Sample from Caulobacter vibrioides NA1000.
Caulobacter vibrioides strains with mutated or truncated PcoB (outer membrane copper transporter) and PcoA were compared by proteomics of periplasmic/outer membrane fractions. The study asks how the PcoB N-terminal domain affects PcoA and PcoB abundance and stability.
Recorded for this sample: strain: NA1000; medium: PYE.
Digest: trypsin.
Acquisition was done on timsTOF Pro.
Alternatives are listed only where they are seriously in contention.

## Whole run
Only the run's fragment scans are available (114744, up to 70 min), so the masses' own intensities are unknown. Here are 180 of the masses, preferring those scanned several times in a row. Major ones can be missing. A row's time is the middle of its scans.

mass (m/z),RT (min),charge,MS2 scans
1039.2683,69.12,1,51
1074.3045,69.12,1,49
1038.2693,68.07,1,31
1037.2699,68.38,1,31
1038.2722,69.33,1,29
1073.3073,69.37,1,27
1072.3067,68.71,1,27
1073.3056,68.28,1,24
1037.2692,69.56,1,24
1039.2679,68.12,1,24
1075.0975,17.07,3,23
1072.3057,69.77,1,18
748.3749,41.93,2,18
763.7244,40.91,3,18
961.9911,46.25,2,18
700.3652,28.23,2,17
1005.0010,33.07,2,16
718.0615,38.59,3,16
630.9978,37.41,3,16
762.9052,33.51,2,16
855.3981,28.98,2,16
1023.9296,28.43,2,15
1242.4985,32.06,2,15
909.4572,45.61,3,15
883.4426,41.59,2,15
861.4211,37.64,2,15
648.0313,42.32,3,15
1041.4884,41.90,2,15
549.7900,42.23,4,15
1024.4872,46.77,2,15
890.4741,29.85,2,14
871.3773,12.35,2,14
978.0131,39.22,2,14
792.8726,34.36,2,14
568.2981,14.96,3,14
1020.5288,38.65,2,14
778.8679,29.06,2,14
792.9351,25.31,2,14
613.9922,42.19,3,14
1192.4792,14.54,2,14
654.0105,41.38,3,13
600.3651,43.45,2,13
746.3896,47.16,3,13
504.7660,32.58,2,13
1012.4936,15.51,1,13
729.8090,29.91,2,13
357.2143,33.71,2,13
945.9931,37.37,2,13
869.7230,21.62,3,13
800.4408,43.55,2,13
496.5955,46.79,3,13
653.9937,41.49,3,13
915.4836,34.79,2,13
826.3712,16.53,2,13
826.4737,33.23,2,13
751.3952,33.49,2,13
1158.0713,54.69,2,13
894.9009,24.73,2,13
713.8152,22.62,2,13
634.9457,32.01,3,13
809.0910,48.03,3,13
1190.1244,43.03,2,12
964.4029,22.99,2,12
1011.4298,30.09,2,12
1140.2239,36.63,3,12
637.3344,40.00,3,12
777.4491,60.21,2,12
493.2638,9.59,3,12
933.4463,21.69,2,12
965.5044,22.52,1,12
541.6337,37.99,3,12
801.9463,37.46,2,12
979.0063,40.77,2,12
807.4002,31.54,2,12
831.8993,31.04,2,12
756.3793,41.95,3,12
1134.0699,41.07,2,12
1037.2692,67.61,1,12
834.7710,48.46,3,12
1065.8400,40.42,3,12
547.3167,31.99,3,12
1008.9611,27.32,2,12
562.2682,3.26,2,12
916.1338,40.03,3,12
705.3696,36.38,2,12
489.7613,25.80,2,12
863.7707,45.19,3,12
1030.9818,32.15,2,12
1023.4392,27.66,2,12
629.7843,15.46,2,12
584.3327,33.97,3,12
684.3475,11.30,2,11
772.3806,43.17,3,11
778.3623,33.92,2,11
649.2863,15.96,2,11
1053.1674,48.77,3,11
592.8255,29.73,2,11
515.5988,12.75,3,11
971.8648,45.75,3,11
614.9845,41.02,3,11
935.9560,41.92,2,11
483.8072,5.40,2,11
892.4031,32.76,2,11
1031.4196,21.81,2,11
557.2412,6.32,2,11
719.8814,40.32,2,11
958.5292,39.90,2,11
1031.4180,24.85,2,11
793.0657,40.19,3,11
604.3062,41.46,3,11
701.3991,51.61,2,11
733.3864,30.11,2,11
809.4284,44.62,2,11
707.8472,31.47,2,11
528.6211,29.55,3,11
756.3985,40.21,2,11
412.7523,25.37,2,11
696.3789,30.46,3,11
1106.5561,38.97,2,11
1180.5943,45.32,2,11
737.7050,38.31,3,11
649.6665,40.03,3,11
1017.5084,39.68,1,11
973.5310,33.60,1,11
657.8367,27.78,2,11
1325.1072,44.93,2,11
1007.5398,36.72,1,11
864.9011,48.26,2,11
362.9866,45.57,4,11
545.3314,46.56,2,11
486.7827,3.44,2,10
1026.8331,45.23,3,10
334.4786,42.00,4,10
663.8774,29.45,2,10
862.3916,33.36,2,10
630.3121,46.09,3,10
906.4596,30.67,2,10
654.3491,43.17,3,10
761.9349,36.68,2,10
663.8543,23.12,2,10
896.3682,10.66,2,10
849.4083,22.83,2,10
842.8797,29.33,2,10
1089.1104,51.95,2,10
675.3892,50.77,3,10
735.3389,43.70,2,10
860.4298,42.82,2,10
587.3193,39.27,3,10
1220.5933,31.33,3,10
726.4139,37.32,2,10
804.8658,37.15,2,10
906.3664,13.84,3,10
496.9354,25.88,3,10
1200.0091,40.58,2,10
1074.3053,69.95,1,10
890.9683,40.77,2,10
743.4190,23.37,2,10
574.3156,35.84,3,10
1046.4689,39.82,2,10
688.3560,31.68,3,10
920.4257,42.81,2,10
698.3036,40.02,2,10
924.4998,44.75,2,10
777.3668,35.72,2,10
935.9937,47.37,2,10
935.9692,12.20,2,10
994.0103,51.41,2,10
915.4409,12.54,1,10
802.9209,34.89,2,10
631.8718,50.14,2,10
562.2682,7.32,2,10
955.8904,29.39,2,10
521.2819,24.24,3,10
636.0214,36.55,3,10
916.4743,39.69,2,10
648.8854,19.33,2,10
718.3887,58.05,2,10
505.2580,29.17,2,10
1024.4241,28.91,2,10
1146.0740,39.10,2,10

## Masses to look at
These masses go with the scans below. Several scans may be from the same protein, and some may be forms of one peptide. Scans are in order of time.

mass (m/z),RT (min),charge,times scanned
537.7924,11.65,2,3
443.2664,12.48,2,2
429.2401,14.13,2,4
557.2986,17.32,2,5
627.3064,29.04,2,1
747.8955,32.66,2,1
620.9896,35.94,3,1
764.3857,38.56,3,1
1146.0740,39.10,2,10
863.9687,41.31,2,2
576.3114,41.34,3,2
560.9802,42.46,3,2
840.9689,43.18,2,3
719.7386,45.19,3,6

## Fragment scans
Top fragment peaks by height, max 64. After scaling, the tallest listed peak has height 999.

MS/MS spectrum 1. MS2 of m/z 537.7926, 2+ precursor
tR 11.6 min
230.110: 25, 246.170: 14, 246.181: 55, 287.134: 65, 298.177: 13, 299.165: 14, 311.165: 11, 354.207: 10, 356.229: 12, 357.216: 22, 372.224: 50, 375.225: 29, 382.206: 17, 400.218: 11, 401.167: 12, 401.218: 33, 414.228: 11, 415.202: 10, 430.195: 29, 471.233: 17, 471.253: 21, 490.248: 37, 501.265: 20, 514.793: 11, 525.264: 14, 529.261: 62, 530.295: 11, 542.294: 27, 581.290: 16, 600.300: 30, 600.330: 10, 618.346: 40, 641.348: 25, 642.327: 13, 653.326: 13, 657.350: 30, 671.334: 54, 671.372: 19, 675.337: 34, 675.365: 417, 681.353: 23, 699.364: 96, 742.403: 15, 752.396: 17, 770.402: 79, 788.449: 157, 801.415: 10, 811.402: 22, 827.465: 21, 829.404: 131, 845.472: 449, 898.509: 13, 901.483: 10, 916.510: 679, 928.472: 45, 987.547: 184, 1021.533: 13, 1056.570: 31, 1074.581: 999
Candidate: SAAGLGKDEVK (almost certain, 99%)
From: Major facilitator superfamily transporter (CCNA_00025, A0A0H3C3L7)
Fragment matches: prec (1074.58); y9 (916.51); y8 (845.47); y6 (675.37); y10 (987.55); y7 (788.45); b9 (829.40); b4 (287.13); y2 (246.18); a5 (372.22); b10 (928.47); y5 (618.35); y4 (490.25); y6-H2O (657.35); y3 (375.23); GKDE internal (430.20); b3 (230.11); y3-H2O (357.22); b9-H2O (811.40); y8-H2O (827.47); b5-H2O (382.21); GLGK internal (356.23); y8-H2O(2+) (414.23); b5 (400.22); b9(2+) (415.20); y5-H2O (600.33)

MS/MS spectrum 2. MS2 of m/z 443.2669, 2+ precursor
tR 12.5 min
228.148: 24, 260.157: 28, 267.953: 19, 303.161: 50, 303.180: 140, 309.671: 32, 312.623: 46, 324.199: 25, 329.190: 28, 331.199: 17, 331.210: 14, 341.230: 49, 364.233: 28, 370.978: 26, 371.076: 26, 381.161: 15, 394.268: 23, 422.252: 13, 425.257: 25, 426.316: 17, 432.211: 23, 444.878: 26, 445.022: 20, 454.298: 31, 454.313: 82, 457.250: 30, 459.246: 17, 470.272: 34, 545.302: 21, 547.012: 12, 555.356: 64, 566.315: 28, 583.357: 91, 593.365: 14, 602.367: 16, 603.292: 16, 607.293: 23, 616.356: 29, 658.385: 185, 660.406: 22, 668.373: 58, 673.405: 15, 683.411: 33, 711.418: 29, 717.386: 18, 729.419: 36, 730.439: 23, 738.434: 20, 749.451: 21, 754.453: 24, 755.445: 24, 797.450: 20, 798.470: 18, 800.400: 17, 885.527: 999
Candidate: ARLLEQR (highly likely, 95%)
From: Host cell attachment protein (CCNA_02604, A0A0H3CAZ2)
Fragment matches: prec (885.53); y5 (658.39); y2 (303.18); b5 (583.36); b4 (454.31); b3 (341.23); b6 (711.42); b3-NH3 (324.20); b2 (228.15); y4 (545.30); y6-NH3 (797.45)

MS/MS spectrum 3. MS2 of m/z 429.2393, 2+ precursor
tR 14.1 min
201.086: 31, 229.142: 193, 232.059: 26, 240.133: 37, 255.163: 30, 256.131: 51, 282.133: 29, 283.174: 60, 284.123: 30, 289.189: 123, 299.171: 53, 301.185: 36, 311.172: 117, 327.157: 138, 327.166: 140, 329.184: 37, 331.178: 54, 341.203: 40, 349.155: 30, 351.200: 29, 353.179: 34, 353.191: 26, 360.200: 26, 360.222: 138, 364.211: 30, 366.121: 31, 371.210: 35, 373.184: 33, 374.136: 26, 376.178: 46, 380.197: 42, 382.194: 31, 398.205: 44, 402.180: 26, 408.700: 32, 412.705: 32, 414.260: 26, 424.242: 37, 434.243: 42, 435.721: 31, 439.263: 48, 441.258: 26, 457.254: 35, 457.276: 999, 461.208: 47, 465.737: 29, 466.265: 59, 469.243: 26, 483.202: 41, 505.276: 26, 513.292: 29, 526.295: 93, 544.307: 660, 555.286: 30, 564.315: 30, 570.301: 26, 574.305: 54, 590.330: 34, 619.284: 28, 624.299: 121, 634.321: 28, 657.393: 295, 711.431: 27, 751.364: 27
Candidate: EALSPAAAK (almost certain, 99%)
From: Host cell attachment protein (CCNA_02604, A0A0H3CAZ2)
Fragment matches: y5 (457.28); y6 (544.31); y7 (657.39); y5(2+) (229.14); SPAA internal (327.17); y4 (360.22); y3 (289.19); PAAA internal (311.17); y6-H2O (526.30); SPA internal (256.13); PAA internal (240.13); b2 (201.09)

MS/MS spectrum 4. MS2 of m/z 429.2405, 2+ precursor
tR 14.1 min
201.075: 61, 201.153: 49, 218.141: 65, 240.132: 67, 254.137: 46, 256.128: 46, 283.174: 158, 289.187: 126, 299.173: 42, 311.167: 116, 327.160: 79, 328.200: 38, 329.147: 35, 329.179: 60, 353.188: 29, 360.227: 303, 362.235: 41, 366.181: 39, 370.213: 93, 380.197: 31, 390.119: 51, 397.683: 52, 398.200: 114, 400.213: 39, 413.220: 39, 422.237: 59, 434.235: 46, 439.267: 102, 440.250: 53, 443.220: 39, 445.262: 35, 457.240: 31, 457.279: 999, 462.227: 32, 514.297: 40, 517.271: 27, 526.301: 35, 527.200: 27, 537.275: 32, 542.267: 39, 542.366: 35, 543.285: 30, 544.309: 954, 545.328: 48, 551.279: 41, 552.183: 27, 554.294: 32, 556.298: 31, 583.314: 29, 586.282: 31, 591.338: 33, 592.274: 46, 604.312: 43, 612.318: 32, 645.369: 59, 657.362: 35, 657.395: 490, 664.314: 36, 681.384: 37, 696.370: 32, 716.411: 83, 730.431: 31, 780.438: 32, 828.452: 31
The same precursor as scan 3 and at about the same time. Shared peaks include that scan's y3, y4, y5, y6 and y7.
Candidate: EALSPAAAK (almost certain, 99%)
From: Host cell attachment protein (CCNA_02604, A0A0H3CAZ2)
Fragment matches: y5 (457.28); y6 (544.31); y7 (657.40); y4 (360.23); y3 (289.19); y5-NH3 (440.25); SPA internal (256.13); b6-H2O (551.28); y6-H2O (526.30)

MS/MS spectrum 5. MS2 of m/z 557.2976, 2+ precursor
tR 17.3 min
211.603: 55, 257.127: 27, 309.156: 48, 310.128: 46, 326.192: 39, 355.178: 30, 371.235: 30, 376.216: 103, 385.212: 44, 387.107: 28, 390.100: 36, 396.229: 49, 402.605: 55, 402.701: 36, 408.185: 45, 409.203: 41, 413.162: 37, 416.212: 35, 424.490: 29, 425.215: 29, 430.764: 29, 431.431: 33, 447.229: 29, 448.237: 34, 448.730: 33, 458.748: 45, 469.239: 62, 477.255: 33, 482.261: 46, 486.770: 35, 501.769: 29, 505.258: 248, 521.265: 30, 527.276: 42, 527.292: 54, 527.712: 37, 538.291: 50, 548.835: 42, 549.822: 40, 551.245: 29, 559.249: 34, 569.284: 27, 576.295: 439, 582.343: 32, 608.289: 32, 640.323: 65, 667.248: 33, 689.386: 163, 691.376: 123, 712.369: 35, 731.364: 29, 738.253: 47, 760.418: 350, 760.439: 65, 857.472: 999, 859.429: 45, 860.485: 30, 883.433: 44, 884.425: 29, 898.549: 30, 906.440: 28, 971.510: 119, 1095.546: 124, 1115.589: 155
Candidate: AANPALAEASAK (almost certain, 99%)
From: Major facilitator superfamily transporter (CCNA_00025, A0A0H3C3L7)
Fragment matches: y9 (857.47); y6 (576.30); y8 (760.42); y5 (505.26); y7 (689.39); y10 (971.51); y4 (376.22); b6 (538.29); PALAE internal (482.26); b5-NH3 (408.19); y10-H2O(2+) (477.26); b6-NH3 (521.27); b5 (425.22); b3 (257.13)

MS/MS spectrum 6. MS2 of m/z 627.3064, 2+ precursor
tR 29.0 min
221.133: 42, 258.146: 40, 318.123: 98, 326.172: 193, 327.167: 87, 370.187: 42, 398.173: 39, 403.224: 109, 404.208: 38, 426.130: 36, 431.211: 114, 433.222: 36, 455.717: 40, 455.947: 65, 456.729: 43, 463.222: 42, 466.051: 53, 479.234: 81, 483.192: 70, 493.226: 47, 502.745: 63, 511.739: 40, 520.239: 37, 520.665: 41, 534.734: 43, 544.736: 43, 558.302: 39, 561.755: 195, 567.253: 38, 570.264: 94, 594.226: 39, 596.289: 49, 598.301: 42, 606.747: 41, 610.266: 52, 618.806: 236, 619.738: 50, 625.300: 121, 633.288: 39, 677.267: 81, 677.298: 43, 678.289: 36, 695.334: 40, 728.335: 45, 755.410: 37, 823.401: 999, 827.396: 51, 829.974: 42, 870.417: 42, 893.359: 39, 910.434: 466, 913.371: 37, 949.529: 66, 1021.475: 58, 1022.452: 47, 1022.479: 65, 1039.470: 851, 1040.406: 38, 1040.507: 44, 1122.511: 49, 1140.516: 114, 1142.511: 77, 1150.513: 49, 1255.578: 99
Candidate: LTESPTFEAMK (almost certain, 99%)
From: Major facilitator superfamily transporter (CCNA_00025, A0A0H3C3L7)
Fragment matches: y7 (823.40); y9 (1039.47); y8 (910.43); y10-H2O(2+) (561.76); b3-H2O (326.17); y5 (625.30); b4 (431.21); y10 (1140.52); y10-H2O (1122.51); y9-NH3 (1022.45); y8(2+) (455.72); y9(2+) (520.24)

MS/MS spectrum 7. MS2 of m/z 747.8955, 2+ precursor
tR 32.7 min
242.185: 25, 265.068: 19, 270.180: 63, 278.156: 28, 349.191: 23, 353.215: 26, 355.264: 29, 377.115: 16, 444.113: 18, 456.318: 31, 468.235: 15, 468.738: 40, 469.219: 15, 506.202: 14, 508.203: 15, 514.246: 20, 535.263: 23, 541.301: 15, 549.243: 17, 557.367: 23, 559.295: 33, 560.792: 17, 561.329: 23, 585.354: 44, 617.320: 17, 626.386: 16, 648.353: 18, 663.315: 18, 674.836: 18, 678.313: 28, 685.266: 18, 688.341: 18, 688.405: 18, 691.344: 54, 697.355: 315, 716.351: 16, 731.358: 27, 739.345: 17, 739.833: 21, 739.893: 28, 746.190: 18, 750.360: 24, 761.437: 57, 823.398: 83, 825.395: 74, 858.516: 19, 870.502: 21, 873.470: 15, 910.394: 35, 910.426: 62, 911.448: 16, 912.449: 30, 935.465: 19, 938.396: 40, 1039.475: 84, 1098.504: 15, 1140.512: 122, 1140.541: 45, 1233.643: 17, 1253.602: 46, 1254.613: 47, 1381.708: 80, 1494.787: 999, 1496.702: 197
Relative to scan 6, this peptide measures about 241.18 Da heavier. Shared peaks include scan 6's y7, y8, y9 and y10.
Candidate: LKLTESPTFEAMK (almost certain, 99%)
From: Major facilitator superfamily transporter (CCNA_00025, A0A0H3C3L7)
Fragment matches: prec (1494.79); y10 (1140.51); y9 (1039.48); y7 (823.40); y12 (1381.71); y8 (910.43); y12(2+) (691.34); y11 iso1 (1254.61); y11 (1253.60); b5 (585.35); b4 (456.32); b3 (355.26); y2 (278.16); b2 (242.19); a5 (557.37); y3 (349.19); b8 (870.50); b12(2+) (674.84)

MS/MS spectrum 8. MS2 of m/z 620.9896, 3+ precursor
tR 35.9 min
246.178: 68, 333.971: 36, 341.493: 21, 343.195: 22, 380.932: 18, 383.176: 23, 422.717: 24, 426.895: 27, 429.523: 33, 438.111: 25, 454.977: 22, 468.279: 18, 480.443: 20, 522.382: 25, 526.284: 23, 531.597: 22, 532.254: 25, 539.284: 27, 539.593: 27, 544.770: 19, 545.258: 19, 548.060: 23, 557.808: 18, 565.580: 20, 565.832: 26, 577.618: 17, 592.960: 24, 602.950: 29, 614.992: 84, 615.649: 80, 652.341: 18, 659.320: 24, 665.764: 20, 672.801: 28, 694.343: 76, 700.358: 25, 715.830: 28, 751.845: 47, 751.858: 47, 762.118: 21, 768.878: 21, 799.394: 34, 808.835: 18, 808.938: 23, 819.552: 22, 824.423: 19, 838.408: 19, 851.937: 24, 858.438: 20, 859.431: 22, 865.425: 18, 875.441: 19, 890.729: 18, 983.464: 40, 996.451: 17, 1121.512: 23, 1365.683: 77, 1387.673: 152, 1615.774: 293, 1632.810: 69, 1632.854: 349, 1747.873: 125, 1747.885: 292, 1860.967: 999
Candidate: IDGPLHDRPEWLADVK (highly likely, 90%)
From: Host cell attachment protein (CCNA_02604, A0A0H3CAZ2)
Fragment matches: y14 (1632.85); b14 (1615.77); y15 (1747.87); prec-H2O(3+) (614.99); y11 (1365.68); y2 (246.18); b14-H2O(2+) (799.39); y3-H2O (343.20); y15-H2O(2+) (865.43)

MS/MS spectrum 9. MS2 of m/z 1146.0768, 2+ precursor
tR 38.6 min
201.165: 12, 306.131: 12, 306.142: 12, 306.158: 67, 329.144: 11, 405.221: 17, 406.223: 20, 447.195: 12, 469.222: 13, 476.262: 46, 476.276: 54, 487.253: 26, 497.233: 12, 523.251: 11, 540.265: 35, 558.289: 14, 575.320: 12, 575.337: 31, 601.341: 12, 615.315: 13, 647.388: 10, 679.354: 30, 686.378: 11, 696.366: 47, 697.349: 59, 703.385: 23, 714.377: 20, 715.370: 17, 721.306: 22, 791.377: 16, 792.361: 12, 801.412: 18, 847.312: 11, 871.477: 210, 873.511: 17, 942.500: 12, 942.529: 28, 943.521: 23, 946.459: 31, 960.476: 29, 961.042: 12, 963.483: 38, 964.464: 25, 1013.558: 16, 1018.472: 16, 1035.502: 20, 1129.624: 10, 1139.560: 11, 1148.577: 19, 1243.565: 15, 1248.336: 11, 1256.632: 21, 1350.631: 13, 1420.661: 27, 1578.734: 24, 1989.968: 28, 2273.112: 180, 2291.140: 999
Candidate: STLANAGVSYANEAAPAGAVAVMR (almost certain, 99%)
From: Major facilitator superfamily transporter (CCNA_00025, A0A0H3C3L7)
Fragment matches: prec (2291.14); y9 (871.48); y2 (306.16); b8-NH3 (697.35); b8-H2O (696.37); y4 (476.26); b6-H2O (540.27); y5 (575.34); b10-H2O (946.46); y21 (1989.97); y10 (942.53); b15 (1420.66); b5 (487.25); b10 (964.46); y7 (703.39); y13 (1256.63); b8 (714.38); b11 (1035.50); b9 (801.41); y3 (405.22); y11 (1013.56); b11-NH3 (1018.47); b6 (558.29); b7 (615.32); y7-NH3 (686.38)

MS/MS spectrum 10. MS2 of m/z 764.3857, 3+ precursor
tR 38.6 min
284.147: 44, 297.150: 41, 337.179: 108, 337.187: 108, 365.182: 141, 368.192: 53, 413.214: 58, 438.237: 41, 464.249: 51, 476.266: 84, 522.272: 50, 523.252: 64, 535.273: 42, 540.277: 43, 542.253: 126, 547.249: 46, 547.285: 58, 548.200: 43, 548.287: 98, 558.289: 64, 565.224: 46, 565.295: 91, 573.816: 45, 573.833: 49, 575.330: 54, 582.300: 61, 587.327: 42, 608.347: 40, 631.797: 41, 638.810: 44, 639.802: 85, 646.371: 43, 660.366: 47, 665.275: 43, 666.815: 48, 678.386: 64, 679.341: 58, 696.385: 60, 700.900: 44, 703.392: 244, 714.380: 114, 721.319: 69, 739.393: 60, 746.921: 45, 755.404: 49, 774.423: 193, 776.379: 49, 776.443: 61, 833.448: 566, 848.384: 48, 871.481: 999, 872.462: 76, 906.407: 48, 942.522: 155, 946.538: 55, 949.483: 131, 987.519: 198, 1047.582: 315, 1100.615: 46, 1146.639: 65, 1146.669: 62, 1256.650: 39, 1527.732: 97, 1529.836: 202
The same neutral mass as scan 9, at another charge and at about the same time. The peaks in common include scan 9's b6, b8, y4, y5, y7, y9, y10 and y13.
Candidate: STLANAGVSYANEAAPAGAVAVMR (highly likely, 90%)
From: Major facilitator superfamily transporter (CCNA_00025, A0A0H3C3L7)
Fragment matches: y9 (871.48); y7 (703.39); y8 (774.42); y10 (942.52); b8 (714.38); y4 (476.27); b6 (558.29); y5 (575.33); b6-H2O (540.28); y6 (646.37); y13 (1256.65)
Likely co-fragmented peptide: EPGVVTLPQGLQYK [z=2] - y3 (438.24); y7 (833.45); y8 (946.54); y9 (1047.58)

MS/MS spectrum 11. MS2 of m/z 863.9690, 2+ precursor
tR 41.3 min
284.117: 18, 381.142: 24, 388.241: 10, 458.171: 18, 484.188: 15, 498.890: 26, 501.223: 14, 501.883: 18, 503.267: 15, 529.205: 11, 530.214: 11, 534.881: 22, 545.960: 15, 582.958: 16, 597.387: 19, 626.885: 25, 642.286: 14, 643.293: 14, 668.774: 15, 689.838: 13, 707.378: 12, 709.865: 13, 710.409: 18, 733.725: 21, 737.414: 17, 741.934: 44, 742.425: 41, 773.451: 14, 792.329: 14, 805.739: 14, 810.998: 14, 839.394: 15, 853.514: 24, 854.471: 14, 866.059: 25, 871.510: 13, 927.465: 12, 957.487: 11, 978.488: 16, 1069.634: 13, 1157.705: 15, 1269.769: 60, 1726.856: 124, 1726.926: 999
Candidate: MNPDAITLVVVADGRR (highly likely, 90%)
From: Host cell attachment protein (CCNA_02604, A0A0H3CAZ2)
Fragment matches: prec (1726.93); y12 (1269.77); y8-H2O (853.51); b4 (458.17); y4 (503.27); b8-NH3 (839.39); y8-NH3 (854.47); b6 (642.29); y8 (871.51); b5 (529.21); y3 (388.24)

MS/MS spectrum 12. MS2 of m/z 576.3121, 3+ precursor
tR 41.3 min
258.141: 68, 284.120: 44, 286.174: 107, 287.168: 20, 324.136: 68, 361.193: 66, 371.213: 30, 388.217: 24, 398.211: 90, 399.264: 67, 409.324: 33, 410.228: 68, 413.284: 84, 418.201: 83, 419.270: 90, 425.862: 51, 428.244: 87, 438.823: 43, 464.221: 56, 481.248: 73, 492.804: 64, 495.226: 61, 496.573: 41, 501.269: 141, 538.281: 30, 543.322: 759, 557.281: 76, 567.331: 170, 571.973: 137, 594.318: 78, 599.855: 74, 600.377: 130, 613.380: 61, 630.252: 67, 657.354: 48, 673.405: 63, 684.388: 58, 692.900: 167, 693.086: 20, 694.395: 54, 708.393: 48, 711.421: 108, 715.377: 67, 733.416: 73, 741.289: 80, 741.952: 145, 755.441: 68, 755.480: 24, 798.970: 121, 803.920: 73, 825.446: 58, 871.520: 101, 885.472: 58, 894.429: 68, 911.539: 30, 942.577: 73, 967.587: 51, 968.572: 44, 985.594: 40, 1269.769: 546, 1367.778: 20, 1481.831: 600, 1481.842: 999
Candidate: MNPDAITLVVVADGRR (highly likely, 90%)
From: Host cell attachment protein (CCNA_02604, A0A0H3CAZ2)
Fragment matches: y14 (1481.84); y10(2+) (543.32); y12 (1269.77); y13(2+) (692.90); y8 (871.52); y5-NH3 (557.28); y11(2+) (599.86); AITL internal (399.26); y9(2+) (492.80); y13-NH3(2+) (684.39); y9-NH3 (967.59); y3-NH3 (371.21); y13-NH3 (1367.78)

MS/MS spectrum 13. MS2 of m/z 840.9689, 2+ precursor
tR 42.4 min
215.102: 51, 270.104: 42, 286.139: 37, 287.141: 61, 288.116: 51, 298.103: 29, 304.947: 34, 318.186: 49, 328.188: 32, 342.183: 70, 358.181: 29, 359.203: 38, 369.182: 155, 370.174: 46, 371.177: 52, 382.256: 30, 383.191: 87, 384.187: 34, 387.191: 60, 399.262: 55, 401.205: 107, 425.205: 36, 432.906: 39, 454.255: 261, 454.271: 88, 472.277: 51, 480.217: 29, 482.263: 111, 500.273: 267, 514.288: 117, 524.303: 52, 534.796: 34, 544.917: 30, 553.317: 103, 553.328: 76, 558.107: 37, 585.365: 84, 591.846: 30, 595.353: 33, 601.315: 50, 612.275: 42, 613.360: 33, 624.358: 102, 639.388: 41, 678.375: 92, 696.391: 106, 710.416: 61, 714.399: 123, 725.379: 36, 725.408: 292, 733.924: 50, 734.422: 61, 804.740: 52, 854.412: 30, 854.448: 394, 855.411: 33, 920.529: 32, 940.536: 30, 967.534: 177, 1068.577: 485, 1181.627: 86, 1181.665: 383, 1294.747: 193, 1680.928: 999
Candidate: VDATIITLETAVHAAR (almost certain, 99%)
From: Host cell attachment protein (CCNA_02604, A0A0H3CAZ2)
Fragment matches: prec (1680.93); y10 (1068.58); y8 (854.45); y11 (1181.67); y7 (725.41); b5 (500.27); y4 (454.26); y12 (1294.75); y9 (967.53); b4-H2O (369.18); b7 (714.40); b5-H2O (482.26); DATI internal (401.21); b7-H2O (696.39); y5 (553.32); y6 (624.36); a6 (585.37); y14(2+) iso1 (734.42); b4 (387.19); ATII internal (399.26); a5 (472.28); b2 (215.10); y14(2+) (733.92); b3 (286.14); y10(2+) (534.80); b6-H2O (595.35); b6 (613.36)

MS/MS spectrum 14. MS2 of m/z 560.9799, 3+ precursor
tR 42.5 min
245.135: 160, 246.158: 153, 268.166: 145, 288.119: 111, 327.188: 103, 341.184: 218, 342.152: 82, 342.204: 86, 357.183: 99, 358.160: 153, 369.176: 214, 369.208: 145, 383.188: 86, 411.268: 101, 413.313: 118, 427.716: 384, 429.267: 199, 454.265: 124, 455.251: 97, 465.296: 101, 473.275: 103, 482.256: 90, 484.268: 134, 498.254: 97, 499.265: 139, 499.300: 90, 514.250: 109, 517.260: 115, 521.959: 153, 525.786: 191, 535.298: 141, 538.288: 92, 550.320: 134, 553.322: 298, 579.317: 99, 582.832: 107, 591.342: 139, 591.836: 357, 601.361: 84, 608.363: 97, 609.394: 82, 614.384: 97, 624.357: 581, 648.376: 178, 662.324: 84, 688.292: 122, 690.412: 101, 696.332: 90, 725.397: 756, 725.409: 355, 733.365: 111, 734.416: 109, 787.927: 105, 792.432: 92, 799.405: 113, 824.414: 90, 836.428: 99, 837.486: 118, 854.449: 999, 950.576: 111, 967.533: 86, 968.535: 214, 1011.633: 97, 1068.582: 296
Same neutral mass as scan 13, in a different charge state and at about the same time. Shared peaks include scan 13's y5, y6, y7, y8, y9 and y10.
Candidate: VDATIITLETAVHAAR (almost certain, 99%)
From: Host cell attachment protein (CCNA_02604, A0A0H3CAZ2)
Fragment matches: y8 (854.45); y6 (624.36); y7 (725.41); y5 (553.32); y10 (1068.58); b4-H2O (369.18); y10-H2O(2+) (525.79); y2 (246.16); y11(2+) (591.34); y9(2+) (484.27); DAT internal (288.12); y11-NH3(2+) (582.83); y8-H2O (836.43); b5-H2O (482.26); y9 (967.53)

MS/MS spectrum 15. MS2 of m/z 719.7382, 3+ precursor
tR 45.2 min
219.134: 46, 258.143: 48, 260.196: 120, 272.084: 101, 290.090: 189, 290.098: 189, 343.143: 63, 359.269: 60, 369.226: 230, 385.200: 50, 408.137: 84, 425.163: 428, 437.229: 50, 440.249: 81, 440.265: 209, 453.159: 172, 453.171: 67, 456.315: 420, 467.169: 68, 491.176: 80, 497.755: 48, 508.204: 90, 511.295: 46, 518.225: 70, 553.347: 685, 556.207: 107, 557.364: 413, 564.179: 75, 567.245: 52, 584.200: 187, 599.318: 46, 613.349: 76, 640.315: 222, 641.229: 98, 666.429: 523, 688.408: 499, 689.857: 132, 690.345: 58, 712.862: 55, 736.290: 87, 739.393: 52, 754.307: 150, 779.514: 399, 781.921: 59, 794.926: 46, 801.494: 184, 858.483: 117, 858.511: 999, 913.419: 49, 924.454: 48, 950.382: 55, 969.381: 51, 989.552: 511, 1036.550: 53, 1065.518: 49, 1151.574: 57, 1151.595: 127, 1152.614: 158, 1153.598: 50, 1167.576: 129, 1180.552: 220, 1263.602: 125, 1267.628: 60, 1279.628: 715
Candidate: VDAVISHNSIDQVILIAPPR (highly likely, 90%)
From: Host cell attachment protein (CCNA_02604, A0A0H3CAZ2)
Fragment matches: b12 (1279.63); y5 (553.35); y6 (666.43); y7 (779.51); y3 (369.23); b12(2+) (640.32); y4 (440.27); b13(2+) (689.86); b11 (1151.57); b10 (1036.55); a3 (258.14)

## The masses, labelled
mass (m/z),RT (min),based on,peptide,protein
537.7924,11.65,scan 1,SAAGLGKDEVK,Major facilitator superfamily transporter (A0A0H3C3L7)
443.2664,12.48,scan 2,ARLLEQR,Host cell attachment protein (A0A0H3CAZ2)
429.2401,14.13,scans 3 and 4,EALSPAAAK,Host cell attachment protein (A0A0H3CAZ2)
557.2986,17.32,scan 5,AANPALAEASAK,Major facilitator superfamily transporter (A0A0H3C3L7)
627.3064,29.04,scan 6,LTESPTFEAMK,Major facilitator superfamily transporter (A0A0H3C3L7)
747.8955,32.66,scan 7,LKLTESPTFEAMK,Major facilitator superfamily transporter (A0A0H3C3L7)
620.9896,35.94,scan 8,IDGPLHDRPEWLADVK,Host cell attachment protein (A0A0H3CAZ2)
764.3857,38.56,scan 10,STLANAGVSYANEAAPAGAVAVMR,Major facilitator superfamily transporter (A0A0H3C3L7)
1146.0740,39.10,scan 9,STLANAGVSYANEAAPAGAVAVMR,Major facilitator superfamily transporter (A0A0H3C3L7)
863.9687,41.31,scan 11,MNPDAITLVVVADGRR,Host cell attachment protein (A0A0H3CAZ2)
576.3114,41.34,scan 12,MNPDAITLVVVADGRR,Host cell attachment protein (A0A0H3CAZ2)
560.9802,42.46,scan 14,VDATIITLETAVHAAR,Host cell attachment protein (A0A0H3CAZ2)
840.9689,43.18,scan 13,VDATIITLETAVHAAR,Host cell attachment protein (A0A0H3CAZ2)
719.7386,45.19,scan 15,VDAVISHNSIDQVILIAPPR,Host cell attachment protein (A0A0H3CAZ2)

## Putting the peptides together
- Scans 1, 5, 6, 7, 9 and 10: 5 peptides of Major facilitator superfamily transporter (CCNA_00025, A0A0H3C3L7). These scans cover residues 211-223, 335-346, 379-402 and 412-422 of its 550 residues.
- Scans 2, 3, 4, 8, 11, 12, 13, 14 and 15: 6 peptides of Host cell attachment protein (CCNA_02604, A0A0H3CAZ2). These scans cover residues 1-23, 25-40, 73-92, 99-107 and 118-133 of its 138 residues.